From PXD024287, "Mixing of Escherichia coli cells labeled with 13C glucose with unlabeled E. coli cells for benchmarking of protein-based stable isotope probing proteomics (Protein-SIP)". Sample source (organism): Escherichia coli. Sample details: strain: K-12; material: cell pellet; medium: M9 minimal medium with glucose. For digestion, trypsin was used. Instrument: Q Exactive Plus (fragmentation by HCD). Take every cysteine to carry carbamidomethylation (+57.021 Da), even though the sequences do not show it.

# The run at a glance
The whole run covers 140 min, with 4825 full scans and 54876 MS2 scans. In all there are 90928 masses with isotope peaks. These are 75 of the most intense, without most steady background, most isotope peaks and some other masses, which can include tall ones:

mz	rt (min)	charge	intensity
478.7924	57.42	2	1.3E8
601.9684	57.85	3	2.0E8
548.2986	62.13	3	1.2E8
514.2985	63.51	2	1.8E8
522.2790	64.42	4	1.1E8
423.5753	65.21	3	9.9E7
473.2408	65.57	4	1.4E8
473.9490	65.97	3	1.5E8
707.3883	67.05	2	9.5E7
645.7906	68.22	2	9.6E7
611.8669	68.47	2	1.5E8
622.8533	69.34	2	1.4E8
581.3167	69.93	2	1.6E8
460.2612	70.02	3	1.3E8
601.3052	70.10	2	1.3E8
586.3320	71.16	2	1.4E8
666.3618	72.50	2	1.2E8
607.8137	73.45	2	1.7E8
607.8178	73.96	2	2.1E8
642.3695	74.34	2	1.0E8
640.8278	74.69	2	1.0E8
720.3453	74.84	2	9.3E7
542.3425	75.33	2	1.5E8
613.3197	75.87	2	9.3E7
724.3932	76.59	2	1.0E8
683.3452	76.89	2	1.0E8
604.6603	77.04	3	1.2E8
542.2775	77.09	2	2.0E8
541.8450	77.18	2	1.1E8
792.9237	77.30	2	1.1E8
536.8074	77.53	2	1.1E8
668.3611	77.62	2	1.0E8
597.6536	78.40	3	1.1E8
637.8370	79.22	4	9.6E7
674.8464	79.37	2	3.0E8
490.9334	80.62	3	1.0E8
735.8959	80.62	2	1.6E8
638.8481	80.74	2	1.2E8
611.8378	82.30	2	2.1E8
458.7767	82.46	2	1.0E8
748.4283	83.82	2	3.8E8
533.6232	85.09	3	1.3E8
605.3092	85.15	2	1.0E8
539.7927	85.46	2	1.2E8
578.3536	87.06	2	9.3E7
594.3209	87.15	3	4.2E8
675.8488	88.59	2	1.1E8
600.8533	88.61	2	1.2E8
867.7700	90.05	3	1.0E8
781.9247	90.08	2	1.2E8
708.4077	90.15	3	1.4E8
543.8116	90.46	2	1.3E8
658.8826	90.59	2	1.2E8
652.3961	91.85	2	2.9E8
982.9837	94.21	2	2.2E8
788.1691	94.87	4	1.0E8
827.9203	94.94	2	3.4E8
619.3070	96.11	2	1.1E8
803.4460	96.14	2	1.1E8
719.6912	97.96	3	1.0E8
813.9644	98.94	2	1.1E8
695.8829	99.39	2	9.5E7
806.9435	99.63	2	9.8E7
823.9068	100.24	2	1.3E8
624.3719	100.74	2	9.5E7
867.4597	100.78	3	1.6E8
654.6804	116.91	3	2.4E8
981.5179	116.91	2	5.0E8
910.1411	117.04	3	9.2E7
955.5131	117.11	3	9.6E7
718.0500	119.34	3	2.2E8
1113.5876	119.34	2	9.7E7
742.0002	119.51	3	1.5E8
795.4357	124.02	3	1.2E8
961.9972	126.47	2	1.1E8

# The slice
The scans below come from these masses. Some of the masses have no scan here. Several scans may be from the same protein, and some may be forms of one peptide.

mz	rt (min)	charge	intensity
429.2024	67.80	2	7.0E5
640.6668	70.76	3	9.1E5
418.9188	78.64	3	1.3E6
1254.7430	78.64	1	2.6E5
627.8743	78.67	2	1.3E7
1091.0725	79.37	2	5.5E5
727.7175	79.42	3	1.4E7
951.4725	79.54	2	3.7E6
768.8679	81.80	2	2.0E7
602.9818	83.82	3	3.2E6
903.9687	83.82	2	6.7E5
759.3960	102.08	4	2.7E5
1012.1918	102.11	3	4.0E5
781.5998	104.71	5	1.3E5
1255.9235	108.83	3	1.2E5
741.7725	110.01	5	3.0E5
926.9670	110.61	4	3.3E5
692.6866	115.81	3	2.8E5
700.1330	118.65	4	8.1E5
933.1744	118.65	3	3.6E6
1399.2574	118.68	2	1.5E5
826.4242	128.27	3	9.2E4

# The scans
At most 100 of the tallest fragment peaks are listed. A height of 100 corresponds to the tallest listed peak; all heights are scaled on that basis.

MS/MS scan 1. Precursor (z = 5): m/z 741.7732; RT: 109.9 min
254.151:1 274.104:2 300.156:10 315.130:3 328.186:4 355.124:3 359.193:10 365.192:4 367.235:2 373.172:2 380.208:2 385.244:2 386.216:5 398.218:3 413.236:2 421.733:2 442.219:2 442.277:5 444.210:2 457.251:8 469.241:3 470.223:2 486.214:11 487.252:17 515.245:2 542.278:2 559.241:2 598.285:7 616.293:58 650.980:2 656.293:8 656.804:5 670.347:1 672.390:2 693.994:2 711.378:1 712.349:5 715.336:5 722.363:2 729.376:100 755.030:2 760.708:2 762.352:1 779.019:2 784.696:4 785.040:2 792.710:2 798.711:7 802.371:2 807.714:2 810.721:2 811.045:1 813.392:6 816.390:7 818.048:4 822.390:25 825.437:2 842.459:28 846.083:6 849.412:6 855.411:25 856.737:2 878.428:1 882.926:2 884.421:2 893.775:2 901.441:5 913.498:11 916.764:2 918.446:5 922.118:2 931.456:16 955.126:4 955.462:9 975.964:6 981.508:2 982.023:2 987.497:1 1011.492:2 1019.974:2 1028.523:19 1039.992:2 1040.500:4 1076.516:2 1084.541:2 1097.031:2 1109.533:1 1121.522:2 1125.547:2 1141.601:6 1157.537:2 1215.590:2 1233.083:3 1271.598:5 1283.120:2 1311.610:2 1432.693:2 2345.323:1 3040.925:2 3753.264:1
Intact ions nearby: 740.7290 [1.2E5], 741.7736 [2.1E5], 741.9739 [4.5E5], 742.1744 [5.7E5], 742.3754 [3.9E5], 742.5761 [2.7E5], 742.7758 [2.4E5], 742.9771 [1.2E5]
Fragment assignments:
m/z 274.10: int. SEG
m/z 300.16: int. IAD
m/z 315.13: int. ADQ
m/z 328.19: int. VLD
m/z 359.19: y(3)
m/z 365.19: y(6)++
m/z 373.17: int. VSEG
m/z 380.21: b(3)-H2O
m/z 398.22: b(3)
m/z 413.24: int. LDAI
m/z 421.73: y(7)++
m/z 442.22: b(8)-H2O++
m/z 444.21: int. DQIS
m/z 457.25: y(8)++
m/z 469.24: y(4)-H2O
m/z 470.22: b(13)+++
m/z 487.25: y(4)
m/z 598.29: y(5)-H2O
m/z 616.29: y(5)
m/z 650.98: b(18)+++
m/z 656.29: b(12)++
m/z 711.38: y(6)-H2O
m/z 712.35: y(6)-NH3
m/z 715.34: b(6)
m/z 729.38: y(6)
m/z 762.35: b(14)++
m/z 798.71: b(22)+++
m/z 802.37: b(7)
m/z 822.39: b(23)+++
m/z 825.44: y(7)-NH3
m/z 842.46: y(7)
m/z 855.41: b(24)+++
m/z 882.93: b(16)++
m/z 901.44: b(8)
m/z 913.50: y(8)
m/z 918.45: b(17)++
m/z 931.46: b(26)+++
m/z 955.13: b(27)+++
m/z 955.46: b(27)+++ isotope
m/z 975.96: b(18)++
m/z 1011.49: y(9)-NH3
m/z 1028.52: y(9)
m/z 1039.99: b(19)++
m/z 1040.50: b(19)++ isotope
m/z 1141.60: y(10)
m/z 1233.08: b(23)++
m/z 1311.61: b(12)
Interpretation: HLFTSESVSEGHPDKIADQISDAVLDAILEQDPK [0.99]
Protein: S-adenosylmethionine synthase (metK, P0A819)

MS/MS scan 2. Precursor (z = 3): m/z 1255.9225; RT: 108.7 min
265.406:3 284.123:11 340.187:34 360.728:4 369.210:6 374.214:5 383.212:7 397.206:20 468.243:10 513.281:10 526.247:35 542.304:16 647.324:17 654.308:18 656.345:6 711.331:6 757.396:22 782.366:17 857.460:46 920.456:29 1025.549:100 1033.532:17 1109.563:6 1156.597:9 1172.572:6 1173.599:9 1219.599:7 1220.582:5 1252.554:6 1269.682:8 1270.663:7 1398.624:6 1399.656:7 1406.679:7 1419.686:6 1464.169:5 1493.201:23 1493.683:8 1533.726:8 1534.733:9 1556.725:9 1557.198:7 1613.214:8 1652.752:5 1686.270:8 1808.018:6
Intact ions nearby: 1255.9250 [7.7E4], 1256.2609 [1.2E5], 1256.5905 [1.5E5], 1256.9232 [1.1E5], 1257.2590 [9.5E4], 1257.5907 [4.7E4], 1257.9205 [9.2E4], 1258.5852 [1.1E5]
Fragment assignments:
m/z 284.12: b(3)
m/z 340.19: int. PLE
m/z 369.21: a(4)
m/z 383.21: y(3)
m/z 397.21: b(4)
m/z 468.24: int. PLEQ
m/z 513.28: y(9)++
m/z 526.25: b(5)
m/z 647.32: y(5)
m/z 654.31: b(6)
m/z 711.33: b(7)
m/z 782.37: b(8)
m/z 857.46: y(7)
m/z 1025.55: y(9)
m/z 1156.60: y(10)
m/z 1269.68: y(11)
m/z 1406.68: y(25)++
m/z 1464.17: y(26)++
m/z 1556.73: y(29)++
Interpretation: ADPLEQGAGDQGLM[+15.9949]FGYATNETDVLMPAPITYAHR [0.85]; alternatively ADPLEQGAGDQGLMFGYATNETDVLM[+15.9949]PAPITYAHR [0.05]
The peaks do not settle the modification site.
Protein: S-adenosylmethionine synthase (metK, P0A819)

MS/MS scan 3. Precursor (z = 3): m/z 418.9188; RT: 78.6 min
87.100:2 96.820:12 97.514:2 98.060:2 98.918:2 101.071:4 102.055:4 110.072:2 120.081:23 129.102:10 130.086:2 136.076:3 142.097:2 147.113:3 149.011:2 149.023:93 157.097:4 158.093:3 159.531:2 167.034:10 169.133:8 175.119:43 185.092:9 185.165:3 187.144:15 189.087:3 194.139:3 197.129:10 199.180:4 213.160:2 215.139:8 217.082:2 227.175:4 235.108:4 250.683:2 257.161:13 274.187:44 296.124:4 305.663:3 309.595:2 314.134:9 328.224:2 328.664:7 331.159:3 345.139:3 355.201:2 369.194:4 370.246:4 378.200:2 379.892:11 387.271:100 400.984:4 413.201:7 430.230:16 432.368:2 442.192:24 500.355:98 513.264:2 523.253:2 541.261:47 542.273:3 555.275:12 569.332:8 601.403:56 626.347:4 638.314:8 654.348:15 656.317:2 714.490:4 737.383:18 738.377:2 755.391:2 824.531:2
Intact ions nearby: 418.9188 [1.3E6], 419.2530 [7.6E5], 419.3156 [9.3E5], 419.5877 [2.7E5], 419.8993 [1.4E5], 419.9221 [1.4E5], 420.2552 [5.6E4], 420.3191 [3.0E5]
Fragment assignments:
m/z 101.07: imm(Q)
m/z 102.06: imm(E)
m/z 157.10: int. PS-CO
m/z 158.09: y(1)-NH3
m/z 169.13: a(2)
m/z 175.12: y(1)
m/z 185.09: int. PS
m/z 185.17: int. LV-CO
m/z 187.14: int. LT-CO
m/z 189.09: int. SE-CO
m/z 194.14: y(3)++
m/z 197.13: b(2)
m/z 199.18: int. LL-CO
m/z 213.16: int. LV
m/z 215.14: int. LT
m/z 217.08: int. SE
m/z 227.18: int. LL
m/z 250.68: y(4)++
m/z 257.16: y(2)-NH3
m/z 274.19: y(2)
m/z 296.12: int. PSE-H2O
m/z 314.13: int. PSE
m/z 328.22: int. LTL
m/z 345.14: int. SEQ
m/z 370.25: y(3)-NH3
m/z 387.27: y(3)
m/z 413.20: b(4)
m/z 442.19: int. PSEQ
m/z 500.36: y(4)
m/z 513.26: a(5)
m/z 523.25: b(5)-H2O
m/z 541.26: b(5)
m/z 555.28: int. PSEQL
m/z 569.33: y(10)-H2O++
m/z 601.40: y(5)
m/z 626.35: a(6)
m/z 654.35: b(6)
m/z 714.49: y(6)
m/z 737.38: b(7)-H2O
m/z 755.39: b(7)
m/z 824.53: y(7)-H2O
Interpretation: VPSEQLTLLVR [0.99]
Protein: S-adenosylmethionine synthase (metK, P0A819)

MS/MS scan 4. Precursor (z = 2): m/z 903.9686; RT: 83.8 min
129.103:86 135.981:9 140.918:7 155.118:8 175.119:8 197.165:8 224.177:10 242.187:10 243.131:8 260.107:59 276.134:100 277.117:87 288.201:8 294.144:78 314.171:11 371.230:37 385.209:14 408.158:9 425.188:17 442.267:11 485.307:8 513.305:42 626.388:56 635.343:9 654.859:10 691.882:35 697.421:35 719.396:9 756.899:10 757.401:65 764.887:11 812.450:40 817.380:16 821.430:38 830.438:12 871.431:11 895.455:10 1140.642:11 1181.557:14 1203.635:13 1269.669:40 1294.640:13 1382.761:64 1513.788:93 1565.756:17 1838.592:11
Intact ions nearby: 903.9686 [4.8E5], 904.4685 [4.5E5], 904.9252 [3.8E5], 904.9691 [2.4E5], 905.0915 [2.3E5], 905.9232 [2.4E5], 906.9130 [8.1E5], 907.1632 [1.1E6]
Fragment assignments:
m/z 224.18: b(2)-H2O
m/z 242.19: b(2)
m/z 260.11: int. MQ
m/z 276.13: y(2)-H2O
m/z 277.12: y(2)-NH3
m/z 294.14: y(2)
m/z 314.17: int. IEA
m/z 371.23: b(3)
m/z 385.21: int. IEAA
m/z 408.16: y(3)-NH3
m/z 425.19: y(3)
m/z 442.27: b(4)
m/z 485.31: a(5)
m/z 513.31: b(5)
m/z 626.39: b(6)
m/z 635.34: b(12)++
m/z 691.88: b(13)++
m/z 697.42: b(7)
m/z 757.40: b(14)++
m/z 812.45: b(8)
m/z 821.43: b(15)++
m/z 895.46: p-NH3++
m/z 1140.64: b(11)
m/z 1181.56: y(10)
m/z 1269.67: b(12)
m/z 1294.64: y(11)
m/z 1382.76: b(13)
m/z 1513.79: b(14)
m/z 1565.76: y(14)
Interpretation: KIEAALADKEAELMQF [0.99]
Protein: Ribosome-recycling factor (frr, P0A807)

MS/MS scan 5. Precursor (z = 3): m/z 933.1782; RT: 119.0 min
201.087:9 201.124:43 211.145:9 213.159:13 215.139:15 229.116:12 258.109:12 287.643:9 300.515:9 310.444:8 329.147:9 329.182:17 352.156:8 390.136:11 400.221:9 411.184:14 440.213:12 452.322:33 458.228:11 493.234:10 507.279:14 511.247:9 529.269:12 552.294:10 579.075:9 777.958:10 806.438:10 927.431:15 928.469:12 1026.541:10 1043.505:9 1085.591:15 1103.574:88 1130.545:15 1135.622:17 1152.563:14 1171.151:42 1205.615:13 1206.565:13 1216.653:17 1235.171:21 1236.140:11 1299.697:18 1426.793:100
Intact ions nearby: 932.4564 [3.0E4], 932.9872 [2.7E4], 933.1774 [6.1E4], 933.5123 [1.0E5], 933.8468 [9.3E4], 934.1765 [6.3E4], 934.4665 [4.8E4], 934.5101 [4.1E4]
Fragment assignments:
m/z 201.09: int. EA
m/z 201.12: b(2)
m/z 211.15: int. PI
m/z 215.14: int. LT
m/z 258.11: int. QE
m/z 329.15: int. QEA
m/z 329.18: b(3)
m/z 390.14: int. MEE
m/z 440.21: b(4)-H2O
m/z 452.32: int. IIKP
m/z 458.23: b(4)
m/z 507.28: y(5)
m/z 511.25: b(5)-H2O
m/z 529.27: b(5)
m/z 552.29: y(10)++
m/z 777.96: y(14)++
m/z 806.44: y(7)
m/z 1085.59: y(19)++
m/z 1103.57: y(10)
m/z 1130.55: b(10)
m/z 1216.65: y(11)
m/z 1235.17: y(22)++
m/z 1426.79: y(13)
Interpretation: SLQEAVMEEIIKPILPAEWLTSATK [0.90]
Protein: S-adenosylmethionine synthase (metK, P0A819)

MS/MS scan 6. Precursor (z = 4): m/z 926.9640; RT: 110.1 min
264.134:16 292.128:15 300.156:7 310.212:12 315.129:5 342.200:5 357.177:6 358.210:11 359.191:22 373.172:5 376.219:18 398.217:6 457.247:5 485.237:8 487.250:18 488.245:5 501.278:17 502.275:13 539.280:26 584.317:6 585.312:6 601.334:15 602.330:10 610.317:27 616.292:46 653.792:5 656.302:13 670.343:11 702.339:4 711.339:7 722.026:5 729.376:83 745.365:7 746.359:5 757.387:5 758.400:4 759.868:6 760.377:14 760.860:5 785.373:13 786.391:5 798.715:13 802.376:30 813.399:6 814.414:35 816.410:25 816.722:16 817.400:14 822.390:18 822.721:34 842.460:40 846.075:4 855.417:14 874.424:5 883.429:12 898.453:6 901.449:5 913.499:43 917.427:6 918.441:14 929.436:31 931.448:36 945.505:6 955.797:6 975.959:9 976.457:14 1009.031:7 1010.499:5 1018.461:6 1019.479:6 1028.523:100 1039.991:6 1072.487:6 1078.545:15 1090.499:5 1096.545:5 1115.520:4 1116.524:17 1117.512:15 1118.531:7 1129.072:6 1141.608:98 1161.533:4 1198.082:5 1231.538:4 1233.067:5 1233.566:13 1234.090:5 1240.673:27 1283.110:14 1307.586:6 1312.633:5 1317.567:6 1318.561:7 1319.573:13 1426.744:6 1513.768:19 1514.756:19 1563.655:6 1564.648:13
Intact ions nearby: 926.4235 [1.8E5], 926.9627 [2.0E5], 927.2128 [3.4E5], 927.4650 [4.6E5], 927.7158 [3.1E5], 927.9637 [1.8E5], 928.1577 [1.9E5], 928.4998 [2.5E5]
The same neutral mass as scan 1, at another charge and at about the same time. Recurring here: scan 1's y(4), y(5), y(6), y(7), y(8), y(8)++, y(9) and y(10).
Fragment assignments:
m/z 300.16: int. IAD
m/z 315.13: int. ADQ
m/z 357.18: int. DQI
m/z 359.19: y(3)
m/z 373.17: int. VSEG
m/z 398.22: b(3)
m/z 457.25: y(8)++
m/z 487.25: y(4)
m/z 616.29: y(5)
m/z 656.30: b(12)++
m/z 729.38: y(6)
m/z 757.39: y(14)++
m/z 760.38: b(21)+++
m/z 798.72: b(22)+++
m/z 802.38: b(7)
m/z 822.39: b(23)+++
m/z 822.72: b(23)+++ isotope
m/z 842.46: y(7)
m/z 855.42: b(24)+++
m/z 874.42: b(16)-NH3++
m/z 883.43: b(8)-H2O
m/z 901.45: b(8)
m/z 913.50: y(8)
m/z 918.44: b(17)++
m/z 931.45: b(26)+++
m/z 975.96: b(18)++
m/z 976.46: b(18)++ isotope
m/z 1010.50: y(9)-H2O
m/z 1028.52: y(9)
m/z 1039.99: b(19)++
m/z 1096.55: b(20)++
m/z 1117.51: b(10)
m/z 1141.61: y(10)
m/z 1233.07: b(23)++
m/z 1233.57: b(23)++ isotope
m/z 1240.67: y(11)
m/z 1426.74: y(13)
m/z 1513.77: y(14)
Interpretation: HLFTSESVSEGHPDKIADQISDAVLDAILEQDPK [0.99]
Protein: S-adenosylmethionine synthase (metK, P0A819)

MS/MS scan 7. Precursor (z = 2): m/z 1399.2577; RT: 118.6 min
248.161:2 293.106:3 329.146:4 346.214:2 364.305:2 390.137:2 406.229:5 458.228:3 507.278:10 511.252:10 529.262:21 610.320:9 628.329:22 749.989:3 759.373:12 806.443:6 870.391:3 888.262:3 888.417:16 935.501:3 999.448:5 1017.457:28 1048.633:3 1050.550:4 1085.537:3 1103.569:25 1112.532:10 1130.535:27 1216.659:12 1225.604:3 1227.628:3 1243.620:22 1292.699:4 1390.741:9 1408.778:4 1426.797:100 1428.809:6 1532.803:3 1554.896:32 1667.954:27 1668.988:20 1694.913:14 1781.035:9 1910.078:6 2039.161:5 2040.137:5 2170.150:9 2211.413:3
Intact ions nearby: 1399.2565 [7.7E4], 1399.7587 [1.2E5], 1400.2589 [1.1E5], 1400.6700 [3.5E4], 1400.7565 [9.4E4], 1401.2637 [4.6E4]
Same neutral mass as scan 5, at another charge and at about the same time. Shared peaks include scan 5's b(4), b(5), b(10), y(5), y(7), y(10), y(11) and y(13).
Fragment assignments:
m/z 248.16: y(2)
m/z 329.15: int. QEA
m/z 406.23: y(4)
m/z 458.23: b(4)
m/z 507.28: y(5)
m/z 511.25: b(5)-H2O
m/z 529.26: b(5)
m/z 610.32: b(6)-H2O
m/z 628.33: b(6)
m/z 759.37: b(7)
m/z 806.44: y(7)
m/z 870.39: b(8)-H2O
m/z 888.42: b(8)
m/z 935.50: y(8)
m/z 999.45: b(9)-H2O
m/z 1017.46: b(9)
m/z 1103.57: y(10)
m/z 1112.53: b(10)-H2O
m/z 1130.54: b(10)
m/z 1216.66: y(11)
m/z 1225.60: b(11)-H2O
m/z 1243.62: b(11)
m/z 1390.74: p-NH3++
m/z 1408.78: y(13)-H2O
m/z 1426.80: y(13)
m/z 1554.90: y(14)
m/z 1667.95: y(15)
m/z 1694.91: b(15)
m/z 1781.04: y(16)
m/z 1910.08: y(17)
m/z 2039.16: y(18)
m/z 2170.15: y(19)
Interpretation: SLQEAVMEEIIKPILPAEWLTSATK [0.99]
Protein: S-adenosylmethionine synthase (metK, P0A819)

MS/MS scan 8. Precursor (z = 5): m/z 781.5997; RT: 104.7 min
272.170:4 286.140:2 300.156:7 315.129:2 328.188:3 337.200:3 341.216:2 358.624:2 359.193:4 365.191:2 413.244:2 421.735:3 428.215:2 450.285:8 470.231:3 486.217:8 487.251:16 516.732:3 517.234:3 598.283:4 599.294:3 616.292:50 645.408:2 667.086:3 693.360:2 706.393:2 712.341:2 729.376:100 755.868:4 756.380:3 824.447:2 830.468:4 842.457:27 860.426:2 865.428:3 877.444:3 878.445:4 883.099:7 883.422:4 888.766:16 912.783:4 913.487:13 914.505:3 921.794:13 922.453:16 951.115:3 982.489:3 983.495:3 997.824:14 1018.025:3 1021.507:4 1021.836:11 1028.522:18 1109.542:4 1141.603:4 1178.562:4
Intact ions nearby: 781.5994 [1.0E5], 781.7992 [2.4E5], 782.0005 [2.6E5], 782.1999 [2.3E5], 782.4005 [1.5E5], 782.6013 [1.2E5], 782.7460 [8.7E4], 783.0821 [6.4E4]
Compared with scan 1, the neutral mass is about 199.13 Da heavier. Shared peaks include scan 1's y(5), y(6), y(6)++, y(7), y(7)++, y(8), y(9) and y(10). Moved by the same mass, divided by the ion's charge: that scan's b(12)++ to 755.87 (b(14)++ here), b(16)++ to 982.49 (b(18)++ here), b(17)++ to 1018.03 (b(19)++ here), b(23)+++ to 888.77 (b(25)+++ here), b(24)+++ to 921.79 (b(26)+++ here).
Fragment assignments:
m/z 286.14: int. DAV
m/z 300.16: int. IAD
m/z 315.13: int. ADQ
m/z 328.19: int. VLD
m/z 337.20: b(3)
m/z 359.19: y(3)
m/z 365.19: y(6)++
m/z 421.74: y(7)++
m/z 428.22: int. IADQ
m/z 450.29: b(4)
m/z 470.23: y(4)-NH3
m/z 486.22: int. LEQD
m/z 487.25: y(4)
m/z 598.28: y(5)-H2O
m/z 616.29: y(5)
m/z 712.34: y(6)-NH3
m/z 729.38: y(6)
m/z 755.87: b(14)++
m/z 824.45: y(7)-H2O
m/z 842.46: y(7)
m/z 888.77: b(25)+++
m/z 913.49: y(8)
m/z 921.79: b(26)+++
m/z 982.49: b(18)++
m/z 983.50: b(9)-H2O
m/z 997.82: b(28)+++
m/z 1018.03: b(19)++
m/z 1021.51: b(29)+++
m/z 1021.84: b(29)+++ isotope
m/z 1028.52: y(9)
m/z 1141.60: y(10)
Interpretation: AKHLFTSESVSEGHPDKIADQISDAVLDAILEQDPK [0.90]
Protein: S-adenosylmethionine synthase (metK, P0A819)

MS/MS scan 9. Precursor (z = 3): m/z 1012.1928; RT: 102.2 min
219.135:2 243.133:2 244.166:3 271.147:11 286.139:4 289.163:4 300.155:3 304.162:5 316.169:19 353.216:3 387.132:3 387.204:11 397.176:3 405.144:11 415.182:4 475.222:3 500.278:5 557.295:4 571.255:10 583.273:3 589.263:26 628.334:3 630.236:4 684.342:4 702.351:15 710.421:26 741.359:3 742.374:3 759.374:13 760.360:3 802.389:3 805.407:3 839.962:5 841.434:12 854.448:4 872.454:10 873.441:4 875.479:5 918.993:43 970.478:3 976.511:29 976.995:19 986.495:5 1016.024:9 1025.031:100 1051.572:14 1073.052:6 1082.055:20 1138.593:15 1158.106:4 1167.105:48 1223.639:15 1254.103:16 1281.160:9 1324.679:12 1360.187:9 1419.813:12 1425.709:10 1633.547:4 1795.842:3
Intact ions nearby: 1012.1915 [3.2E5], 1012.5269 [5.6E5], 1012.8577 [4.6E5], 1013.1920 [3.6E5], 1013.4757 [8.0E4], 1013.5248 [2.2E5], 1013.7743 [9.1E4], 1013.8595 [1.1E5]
Fragment assignments:
m/z 286.14: int. DLG
m/z 304.16: y(2)
m/z 316.17: b(3)
m/z 387.20: b(4)
m/z 405.14: int. MASD
m/z 571.26: b(6)-H2O
m/z 589.26: b(6)
m/z 684.34: b(7)-H2O
m/z 702.35: b(7)
m/z 710.42: y(12)++
m/z 741.36: b(8)-H2O
m/z 759.37: b(8)
m/z 839.96: y(15)++
m/z 841.43: y(7)
m/z 854.45: b(9)-H2O
m/z 872.45: b(9)
m/z 875.48: y(16)++
m/z 918.99: y(17)++
m/z 976.51: y(18)++
m/z 986.50: b(10)
m/z 1016.02: y(19)-H2O++
m/z 1025.03: y(19)++
m/z 1051.57: y(9)
m/z 1073.05: y(20)-H2O++
m/z 1082.06: y(20)++
m/z 1138.59: y(21)++
m/z 1158.11: y(22)-H2O++
m/z 1167.11: y(22)++
m/z 1223.64: y(23)++
m/z 1281.16: y(24)++
m/z 1324.68: y(25)++
m/z 1360.19: y(26)++
m/z 1419.81: y(12)
m/z 1425.71: y(27)++
Interpretation: AIMASDLGLNPN[+0.9840]SAGSDIRVPLPPLTEER [0.99]
Protein: Ribosome-recycling factor (frr, P0A807)

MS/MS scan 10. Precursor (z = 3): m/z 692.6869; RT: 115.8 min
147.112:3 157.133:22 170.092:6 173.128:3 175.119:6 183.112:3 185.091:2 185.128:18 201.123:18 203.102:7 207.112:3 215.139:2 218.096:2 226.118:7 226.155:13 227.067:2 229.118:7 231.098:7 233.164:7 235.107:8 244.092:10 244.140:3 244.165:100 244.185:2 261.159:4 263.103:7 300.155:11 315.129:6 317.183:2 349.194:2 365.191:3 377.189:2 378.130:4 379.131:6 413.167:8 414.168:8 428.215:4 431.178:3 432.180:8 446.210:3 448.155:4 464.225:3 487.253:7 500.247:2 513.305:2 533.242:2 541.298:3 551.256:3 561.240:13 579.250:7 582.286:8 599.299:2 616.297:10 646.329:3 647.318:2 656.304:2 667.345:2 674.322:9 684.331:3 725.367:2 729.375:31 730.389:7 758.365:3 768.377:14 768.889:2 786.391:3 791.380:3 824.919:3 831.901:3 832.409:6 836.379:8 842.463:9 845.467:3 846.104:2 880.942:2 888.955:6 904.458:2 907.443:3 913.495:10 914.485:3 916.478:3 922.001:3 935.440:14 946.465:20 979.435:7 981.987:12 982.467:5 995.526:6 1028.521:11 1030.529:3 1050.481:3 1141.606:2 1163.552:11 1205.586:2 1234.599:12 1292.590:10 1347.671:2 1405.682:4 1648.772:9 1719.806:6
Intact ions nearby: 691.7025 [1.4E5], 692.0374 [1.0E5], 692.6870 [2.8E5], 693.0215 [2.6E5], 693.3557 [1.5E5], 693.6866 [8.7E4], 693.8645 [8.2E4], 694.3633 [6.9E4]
Compared with scan 6, the neutral mass is about 1628.79 Da lighter. Shared peaks include that scan's y(4), y(5), y(6), y(7), y(8), y(9) and y(10).
Fragment assignments:
m/z 147.11: y(1)
m/z 157.13: a(2)
m/z 173.13: int. IS-CO
m/z 183.11: int. IS-H2O
m/z 185.13: b(2)
m/z 201.12: int. IS
m/z 226.16: y(2)-H2O
m/z 229.12: int. LD
m/z 244.09: int. DQ
m/z 244.17: y(2)
m/z 300.16: b(3)
m/z 315.13: int. ADQ
m/z 365.19: y(6)++
m/z 428.22: b(4)
m/z 487.25: y(4)
m/z 513.31: a(5)
m/z 541.30: b(5)
m/z 616.30: y(5)
m/z 729.38: y(6)
m/z 768.38: y(14)++
m/z 824.92: y(15)++
m/z 836.38: b(8)
m/z 842.46: y(7)
m/z 888.96: y(16)++
m/z 907.44: a(9)
m/z 913.50: y(8)
m/z 935.44: b(9)
m/z 946.47: y(17)++
m/z 981.99: y(18)++
m/z 1028.52: y(9)
m/z 1030.53: b(10)-H2O
m/z 1141.61: y(10)
m/z 1163.55: b(11)
m/z 1234.60: b(12)
m/z 1347.67: b(13)
Interpretation: IADQISDAVLDAILEQDPK + a sodium ion in place of a proton (+21.982 Da) (site open) [0.90]
Protein: S-adenosylmethionine synthase (metK, P0A819)

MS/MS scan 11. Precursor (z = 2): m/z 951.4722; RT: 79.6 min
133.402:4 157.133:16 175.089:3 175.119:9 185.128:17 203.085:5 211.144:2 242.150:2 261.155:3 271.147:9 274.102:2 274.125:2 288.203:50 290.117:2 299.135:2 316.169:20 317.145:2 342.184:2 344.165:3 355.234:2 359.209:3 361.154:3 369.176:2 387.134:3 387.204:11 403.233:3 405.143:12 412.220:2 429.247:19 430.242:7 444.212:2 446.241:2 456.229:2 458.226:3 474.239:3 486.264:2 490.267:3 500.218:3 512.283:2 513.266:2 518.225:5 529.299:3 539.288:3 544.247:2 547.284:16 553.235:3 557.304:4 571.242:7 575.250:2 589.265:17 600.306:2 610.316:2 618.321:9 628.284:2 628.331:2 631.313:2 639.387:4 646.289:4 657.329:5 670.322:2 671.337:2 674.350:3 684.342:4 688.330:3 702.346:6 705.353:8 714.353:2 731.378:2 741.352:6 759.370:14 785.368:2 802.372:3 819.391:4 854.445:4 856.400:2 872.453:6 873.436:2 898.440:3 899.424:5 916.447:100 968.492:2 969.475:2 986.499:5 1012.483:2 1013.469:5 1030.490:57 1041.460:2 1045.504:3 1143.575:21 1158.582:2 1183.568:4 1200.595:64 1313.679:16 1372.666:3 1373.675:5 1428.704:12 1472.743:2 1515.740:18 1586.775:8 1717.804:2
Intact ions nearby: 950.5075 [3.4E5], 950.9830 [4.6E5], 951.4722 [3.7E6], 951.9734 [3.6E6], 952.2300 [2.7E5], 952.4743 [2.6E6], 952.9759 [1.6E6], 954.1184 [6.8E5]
Compared with scan 9, this peptide measures about 1132.63 Da lighter. The peaks in common include that scan's b(3), b(4), b(6), b(7), b(8), b(9) and b(10).
Fragment assignments:
m/z 157.13: a(2)
m/z 175.09: int. MA-CO
m/z 175.12: y(1)
m/z 185.13: b(2)
m/z 203.09: int. MA
m/z 274.10: int. ASD
m/z 288.20: y(2)
m/z 290.12: int. MAS
m/z 299.14: int. PNS
m/z 316.17: b(3)
m/z 359.21: a(4)
m/z 387.20: b(4)
m/z 403.23: y(3)
m/z 405.14: int. MASD
m/z 446.24: a(5)
m/z 456.23: b(5)-H2O
m/z 474.24: b(5)
m/z 490.27: y(4)
m/z 547.28: y(5)
m/z 589.27: b(6)
m/z 600.31: y(6)-H2O
m/z 618.32: y(6)
m/z 674.35: a(7)
m/z 684.34: b(7)-H2O
m/z 688.33: y(7)-NH3
m/z 702.35: b(7)
m/z 705.35: y(7)
m/z 731.38: a(8)
m/z 741.35: b(8)-H2O
m/z 759.37: b(8)
m/z 802.37: y(8)-NH3
m/z 819.39: y(8)
m/z 854.45: b(9)-H2O
m/z 872.45: b(9)
m/z 898.44: y(9)-H2O
m/z 899.42: y(9)-NH3
m/z 916.45: y(9)
m/z 968.49: b(10)-H2O
m/z 969.48: b(10)-NH3
m/z 986.50: b(10)
m/z 1012.48: y(10)-H2O
m/z 1013.47: y(10)-NH3
m/z 1030.49: y(10)
m/z 1143.58: y(11)
m/z 1183.57: y(12)-NH3
m/z 1200.60: y(12)
m/z 1313.68: y(13)
m/z 1428.70: y(14)
m/z 1515.74: y(15)
m/z 1586.78: y(16)
m/z 1717.80: y(17)
Interpretation: AIMASDLGLNPNSAGSDIR [0.99]
Protein: Ribosome-recycling factor (frr, P0A807)
Further peaks fit a co-eluting peptide: TSQLVSQICNMPIPANK (2+, m/z 950.98): y(2) 261.16, b(3) 317.15, y(4) 429.25, b(5) 529.30, y(12) 1372.67

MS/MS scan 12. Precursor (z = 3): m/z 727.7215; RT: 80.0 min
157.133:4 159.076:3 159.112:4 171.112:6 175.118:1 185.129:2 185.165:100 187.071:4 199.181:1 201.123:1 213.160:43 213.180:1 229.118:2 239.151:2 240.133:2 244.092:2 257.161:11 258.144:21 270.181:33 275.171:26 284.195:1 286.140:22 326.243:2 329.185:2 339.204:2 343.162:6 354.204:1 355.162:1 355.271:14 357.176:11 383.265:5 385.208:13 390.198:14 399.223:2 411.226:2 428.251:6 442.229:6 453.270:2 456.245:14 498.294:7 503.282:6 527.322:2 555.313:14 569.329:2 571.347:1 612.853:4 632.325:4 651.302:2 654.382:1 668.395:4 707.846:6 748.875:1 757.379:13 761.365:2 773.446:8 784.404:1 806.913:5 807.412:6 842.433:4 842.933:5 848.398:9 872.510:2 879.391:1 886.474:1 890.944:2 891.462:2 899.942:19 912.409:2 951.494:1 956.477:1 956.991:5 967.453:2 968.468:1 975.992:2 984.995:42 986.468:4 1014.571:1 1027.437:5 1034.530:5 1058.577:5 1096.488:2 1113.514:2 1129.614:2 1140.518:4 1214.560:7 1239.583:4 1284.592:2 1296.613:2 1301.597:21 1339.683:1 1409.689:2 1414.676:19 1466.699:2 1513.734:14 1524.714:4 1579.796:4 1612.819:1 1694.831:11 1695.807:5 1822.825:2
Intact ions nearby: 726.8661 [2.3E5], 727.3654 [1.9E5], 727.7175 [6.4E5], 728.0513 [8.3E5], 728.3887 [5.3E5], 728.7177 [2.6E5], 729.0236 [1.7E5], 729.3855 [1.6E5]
Fragment assignments:
m/z 159.08: int. DA-CO
m/z 171.11: int. GI
m/z 185.17: a(2)
m/z 187.07: int. DA
m/z 201.12: int. LS
m/z 213.16: b(2)
m/z 229.12: int. ID
m/z 244.09: int. DQ
m/z 257.16: y(2)-H2O
m/z 258.14: y(2)-NH3
m/z 270.18: b(3)
m/z 275.17: y(2)
m/z 286.14: int. GID
m/z 355.27: a(4)
m/z 357.18: int. IDQ
m/z 383.27: b(4)
m/z 385.21: int. VGID
m/z 390.20: y(3)
m/z 399.22: int. IDAV
m/z 498.29: b(5)
m/z 503.28: y(4)
m/z 569.33: b(6)
m/z 632.33: y(5)
m/z 651.30: y(11)++
m/z 668.40: b(7)
m/z 707.85: y(12)++
m/z 757.38: y(13)++
m/z 761.37: y(6)
m/z 806.91: y(14)++
m/z 807.41: y(14)++ isotope
m/z 842.43: y(15)++
m/z 842.93: y(15)++ isotope
m/z 848.40: y(7)
m/z 890.94: y(16)-H2O++
m/z 899.94: y(16)++
m/z 956.48: y(17)++
m/z 967.45: y(8)-H2O
m/z 975.99: y(18)-H2O++
m/z 985.00: y(18)++
m/z 1034.53: y(19)++
m/z 1096.49: y(9)-NH3
m/z 1113.51: y(9)
m/z 1214.56: y(10)
m/z 1301.60: y(11)
m/z 1414.68: y(12)
m/z 1513.73: y(13)
m/z 1612.82: y(14)
Interpretation: IVGIDAVVLSTQHSEEIDQK [0.99]
Protein: S-adenosylmethionine synthase (metK, P0A819)

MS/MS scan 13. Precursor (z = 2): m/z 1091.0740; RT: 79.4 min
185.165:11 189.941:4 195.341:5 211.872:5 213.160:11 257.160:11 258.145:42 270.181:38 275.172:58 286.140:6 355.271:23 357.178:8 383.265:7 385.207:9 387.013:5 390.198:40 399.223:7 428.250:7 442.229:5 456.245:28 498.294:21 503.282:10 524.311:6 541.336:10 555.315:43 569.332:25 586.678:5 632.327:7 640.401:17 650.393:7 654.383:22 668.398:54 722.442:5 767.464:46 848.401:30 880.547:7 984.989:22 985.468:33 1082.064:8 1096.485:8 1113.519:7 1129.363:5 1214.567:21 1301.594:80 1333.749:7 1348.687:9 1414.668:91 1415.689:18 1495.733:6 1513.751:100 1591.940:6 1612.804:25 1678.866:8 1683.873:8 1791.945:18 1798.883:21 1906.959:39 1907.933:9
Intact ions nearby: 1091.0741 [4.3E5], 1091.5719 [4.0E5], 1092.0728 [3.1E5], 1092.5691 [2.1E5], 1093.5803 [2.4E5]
The same neutral mass as scan 12, at another charge. Recurring here: that scan's y(7), y(9), y(10), y(11), y(12), y(13), y(14) and y(18)++.
Fragment assignments:
m/z 185.17: a(2)
m/z 213.16: b(2)
m/z 257.16: y(2)-H2O
m/z 258.15: y(2)-NH3
m/z 270.18: b(3)
m/z 275.17: y(2)
m/z 286.14: int. GID
m/z 355.27: a(4)
m/z 357.18: int. IDQ
m/z 383.27: b(4)
m/z 385.21: int. VGID
m/z 390.20: y(3)
m/z 399.22: int. IDAV
m/z 498.29: b(5)
m/z 503.28: y(4)
m/z 541.34: a(6)
m/z 569.33: b(6)
m/z 632.33: y(5)
m/z 640.40: a(7)
m/z 650.39: b(7)-H2O
m/z 668.40: b(7)
m/z 767.46: b(8)
m/z 848.40: y(7)
m/z 880.55: b(9)
m/z 984.99: y(18)++
m/z 985.47: y(8)
m/z 1082.06: p-H2O++
m/z 1096.49: y(9)-NH3
m/z 1113.52: y(9)
m/z 1214.57: y(10)
m/z 1301.59: y(11)
m/z 1333.75: b(13)
m/z 1414.67: y(12)
m/z 1495.73: y(13)-H2O
m/z 1513.75: y(13)
m/z 1612.80: y(14)
m/z 1678.87: b(16)
m/z 1683.87: y(15)
m/z 1791.95: b(17)
m/z 1798.88: y(16)
m/z 1906.96: b(18)
Interpretation: IVGIDAVVLSTQHSEEIDQK [0.99]
Protein: S-adenosylmethionine synthase (metK, P0A819)

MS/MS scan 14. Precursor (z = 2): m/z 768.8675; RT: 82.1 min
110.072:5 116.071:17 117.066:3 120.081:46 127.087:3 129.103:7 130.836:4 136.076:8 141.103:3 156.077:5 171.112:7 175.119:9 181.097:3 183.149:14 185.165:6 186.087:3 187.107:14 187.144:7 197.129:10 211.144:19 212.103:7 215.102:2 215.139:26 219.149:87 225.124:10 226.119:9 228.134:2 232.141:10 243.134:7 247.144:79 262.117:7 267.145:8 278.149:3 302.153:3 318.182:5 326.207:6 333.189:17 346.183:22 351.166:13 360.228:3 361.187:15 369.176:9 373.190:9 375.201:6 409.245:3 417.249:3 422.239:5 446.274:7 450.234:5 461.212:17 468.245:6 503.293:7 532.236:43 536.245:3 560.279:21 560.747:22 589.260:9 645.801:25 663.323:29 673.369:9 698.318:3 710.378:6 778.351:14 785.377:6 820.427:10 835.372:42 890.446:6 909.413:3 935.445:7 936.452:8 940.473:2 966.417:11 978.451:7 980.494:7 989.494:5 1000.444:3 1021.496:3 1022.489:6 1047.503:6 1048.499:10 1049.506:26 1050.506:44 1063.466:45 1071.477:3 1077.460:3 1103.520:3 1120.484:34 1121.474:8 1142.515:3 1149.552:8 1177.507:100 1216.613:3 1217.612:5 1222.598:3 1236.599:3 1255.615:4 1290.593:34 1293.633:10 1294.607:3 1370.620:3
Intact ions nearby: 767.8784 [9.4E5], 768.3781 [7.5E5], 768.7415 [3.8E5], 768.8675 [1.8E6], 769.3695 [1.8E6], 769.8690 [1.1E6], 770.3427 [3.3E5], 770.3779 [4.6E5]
Fragment assignments:
m/z 120.08: imm(F)
m/z 171.11: int. IG
m/z 175.12: y(1)
m/z 187.14: int. LT-CO
m/z 197.13: int. LT-H2O
m/z 212.10: int. GGP
m/z 215.14: int. LT
m/z 219.15: a(2)
m/z 228.13: int. IGG
m/z 232.14: y(2)
m/z 247.14: b(2)
m/z 333.19: y(3)
m/z 360.23: b(3)
m/z 417.25: b(4)
m/z 446.27: y(4)
m/z 503.29: y(5)
m/z 532.24: y(10)++
m/z 560.75: y(11)++
m/z 589.26: y(12)++
m/z 645.80: y(13)++
m/z 663.32: y(6)
m/z 778.35: y(7)
m/z 835.37: y(8)
m/z 966.42: y(9)
m/z 1063.47: y(10)
m/z 1120.48: y(11)
m/z 1177.51: y(12)
m/z 1290.59: y(13)
Interpretation: FVIGGPMGDCGLTGR [0.99]
Protein: S-adenosylmethionine synthase (metK, P0A819)
Further peaks fit a co-eluting peptide: ELGSVNDFIVDGNR (2+, m/z 767.88): b(2) 243.13, y(3) 346.18, y(4) 461.21, y(5) 560.28, y(7) 820.43, y(9) 1049.51

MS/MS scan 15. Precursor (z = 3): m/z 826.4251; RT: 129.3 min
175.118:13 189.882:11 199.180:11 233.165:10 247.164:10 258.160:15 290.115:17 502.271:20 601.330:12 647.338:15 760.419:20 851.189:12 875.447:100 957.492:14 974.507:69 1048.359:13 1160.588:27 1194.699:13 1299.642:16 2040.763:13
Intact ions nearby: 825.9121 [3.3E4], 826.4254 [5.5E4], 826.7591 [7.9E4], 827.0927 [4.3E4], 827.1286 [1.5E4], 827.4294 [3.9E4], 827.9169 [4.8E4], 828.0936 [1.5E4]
Fragment assignments:
m/z 175.12: y(1)
m/z 258.16: y(2)-H2O
m/z 290.12: b(3)
m/z 502.27: b(5)
m/z 601.33: b(6)
m/z 647.34: y(5)
m/z 760.42: y(6)
m/z 875.45: y(7)
m/z 957.49: b(10)
m/z 974.51: y(8)
m/z 1160.59: y(9)
m/z 1299.64: b(14)-H2O
Interpretation: TGMVLVGGEITTSAWVDIEEITR [0.90]
Protein: S-adenosylmethionine synthase (metK, P0A819)

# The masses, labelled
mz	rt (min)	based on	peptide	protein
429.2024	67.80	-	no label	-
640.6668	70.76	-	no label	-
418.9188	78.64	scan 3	VPSEQLTLLVR	metK
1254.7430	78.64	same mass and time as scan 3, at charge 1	VPSEQLTLLVR	metK
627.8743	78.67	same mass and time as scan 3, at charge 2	VPSEQLTLLVR	metK
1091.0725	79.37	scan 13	IVGIDAVVLSTQHSEEIDQK	metK
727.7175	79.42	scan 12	IVGIDAVVLSTQHSEEIDQK	metK
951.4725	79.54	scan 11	AIMASDLGLNPNSAGSDIR	frr
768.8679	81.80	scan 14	FVIGGPMGDCGLTGR	metK
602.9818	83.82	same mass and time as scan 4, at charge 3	KIEAALADKEAELMQF	frr
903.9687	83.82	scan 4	KIEAALADKEAELMQF	frr
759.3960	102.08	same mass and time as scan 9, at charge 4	AIMASDLGLNPN[+0.9840]SAGSDIRVPLPPLTEER	frr
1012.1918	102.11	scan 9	AIMASDLGLNPN[+0.9840]SAGSDIRVPLPPLTEER	frr
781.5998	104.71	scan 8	AKHLFTSESVSEGHPDKIADQISDAVLDAILEQDPK	metK
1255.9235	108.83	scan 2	ADPLEQGAGDQGLM[+15.9949]FGYATNETDVLMPAPITYAHR (site uncertain)	metK
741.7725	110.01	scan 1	HLFTSESVSEGHPDKIADQISDAVLDAILEQDPK	metK
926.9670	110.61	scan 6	HLFTSESVSEGHPDKIADQISDAVLDAILEQDPK	metK
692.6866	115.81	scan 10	IADQISDAVLDAILEQDPK, carrying a sodium ion in place of a proton (+21.982 Da) at an undetermined site	metK
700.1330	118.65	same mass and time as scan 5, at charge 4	SLQEAVMEEIIKPILPAEWLTSATK	metK
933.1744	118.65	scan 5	SLQEAVMEEIIKPILPAEWLTSATK	metK
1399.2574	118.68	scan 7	SLQEAVMEEIIKPILPAEWLTSATK	metK
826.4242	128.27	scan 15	TGMVLVGGEITTSAWVDIEEITR	metK

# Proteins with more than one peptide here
- Scans 1, 2, 3, 5, 6, 7, 8, 10, 12, 13, 14 and 15: 9 peptides of S-adenosylmethionine synthase (metK, P0A819). These scans cover residues 2-37, 48-70, 110-144, 178-222, 231-245 and 321-331 of its 384 residues.
- Scans 4, 9 and 11: 3 peptides of Ribosome-recycling factor (frr, P0A807). These scans cover residues 81-109 and 170-185 of its 185 residues.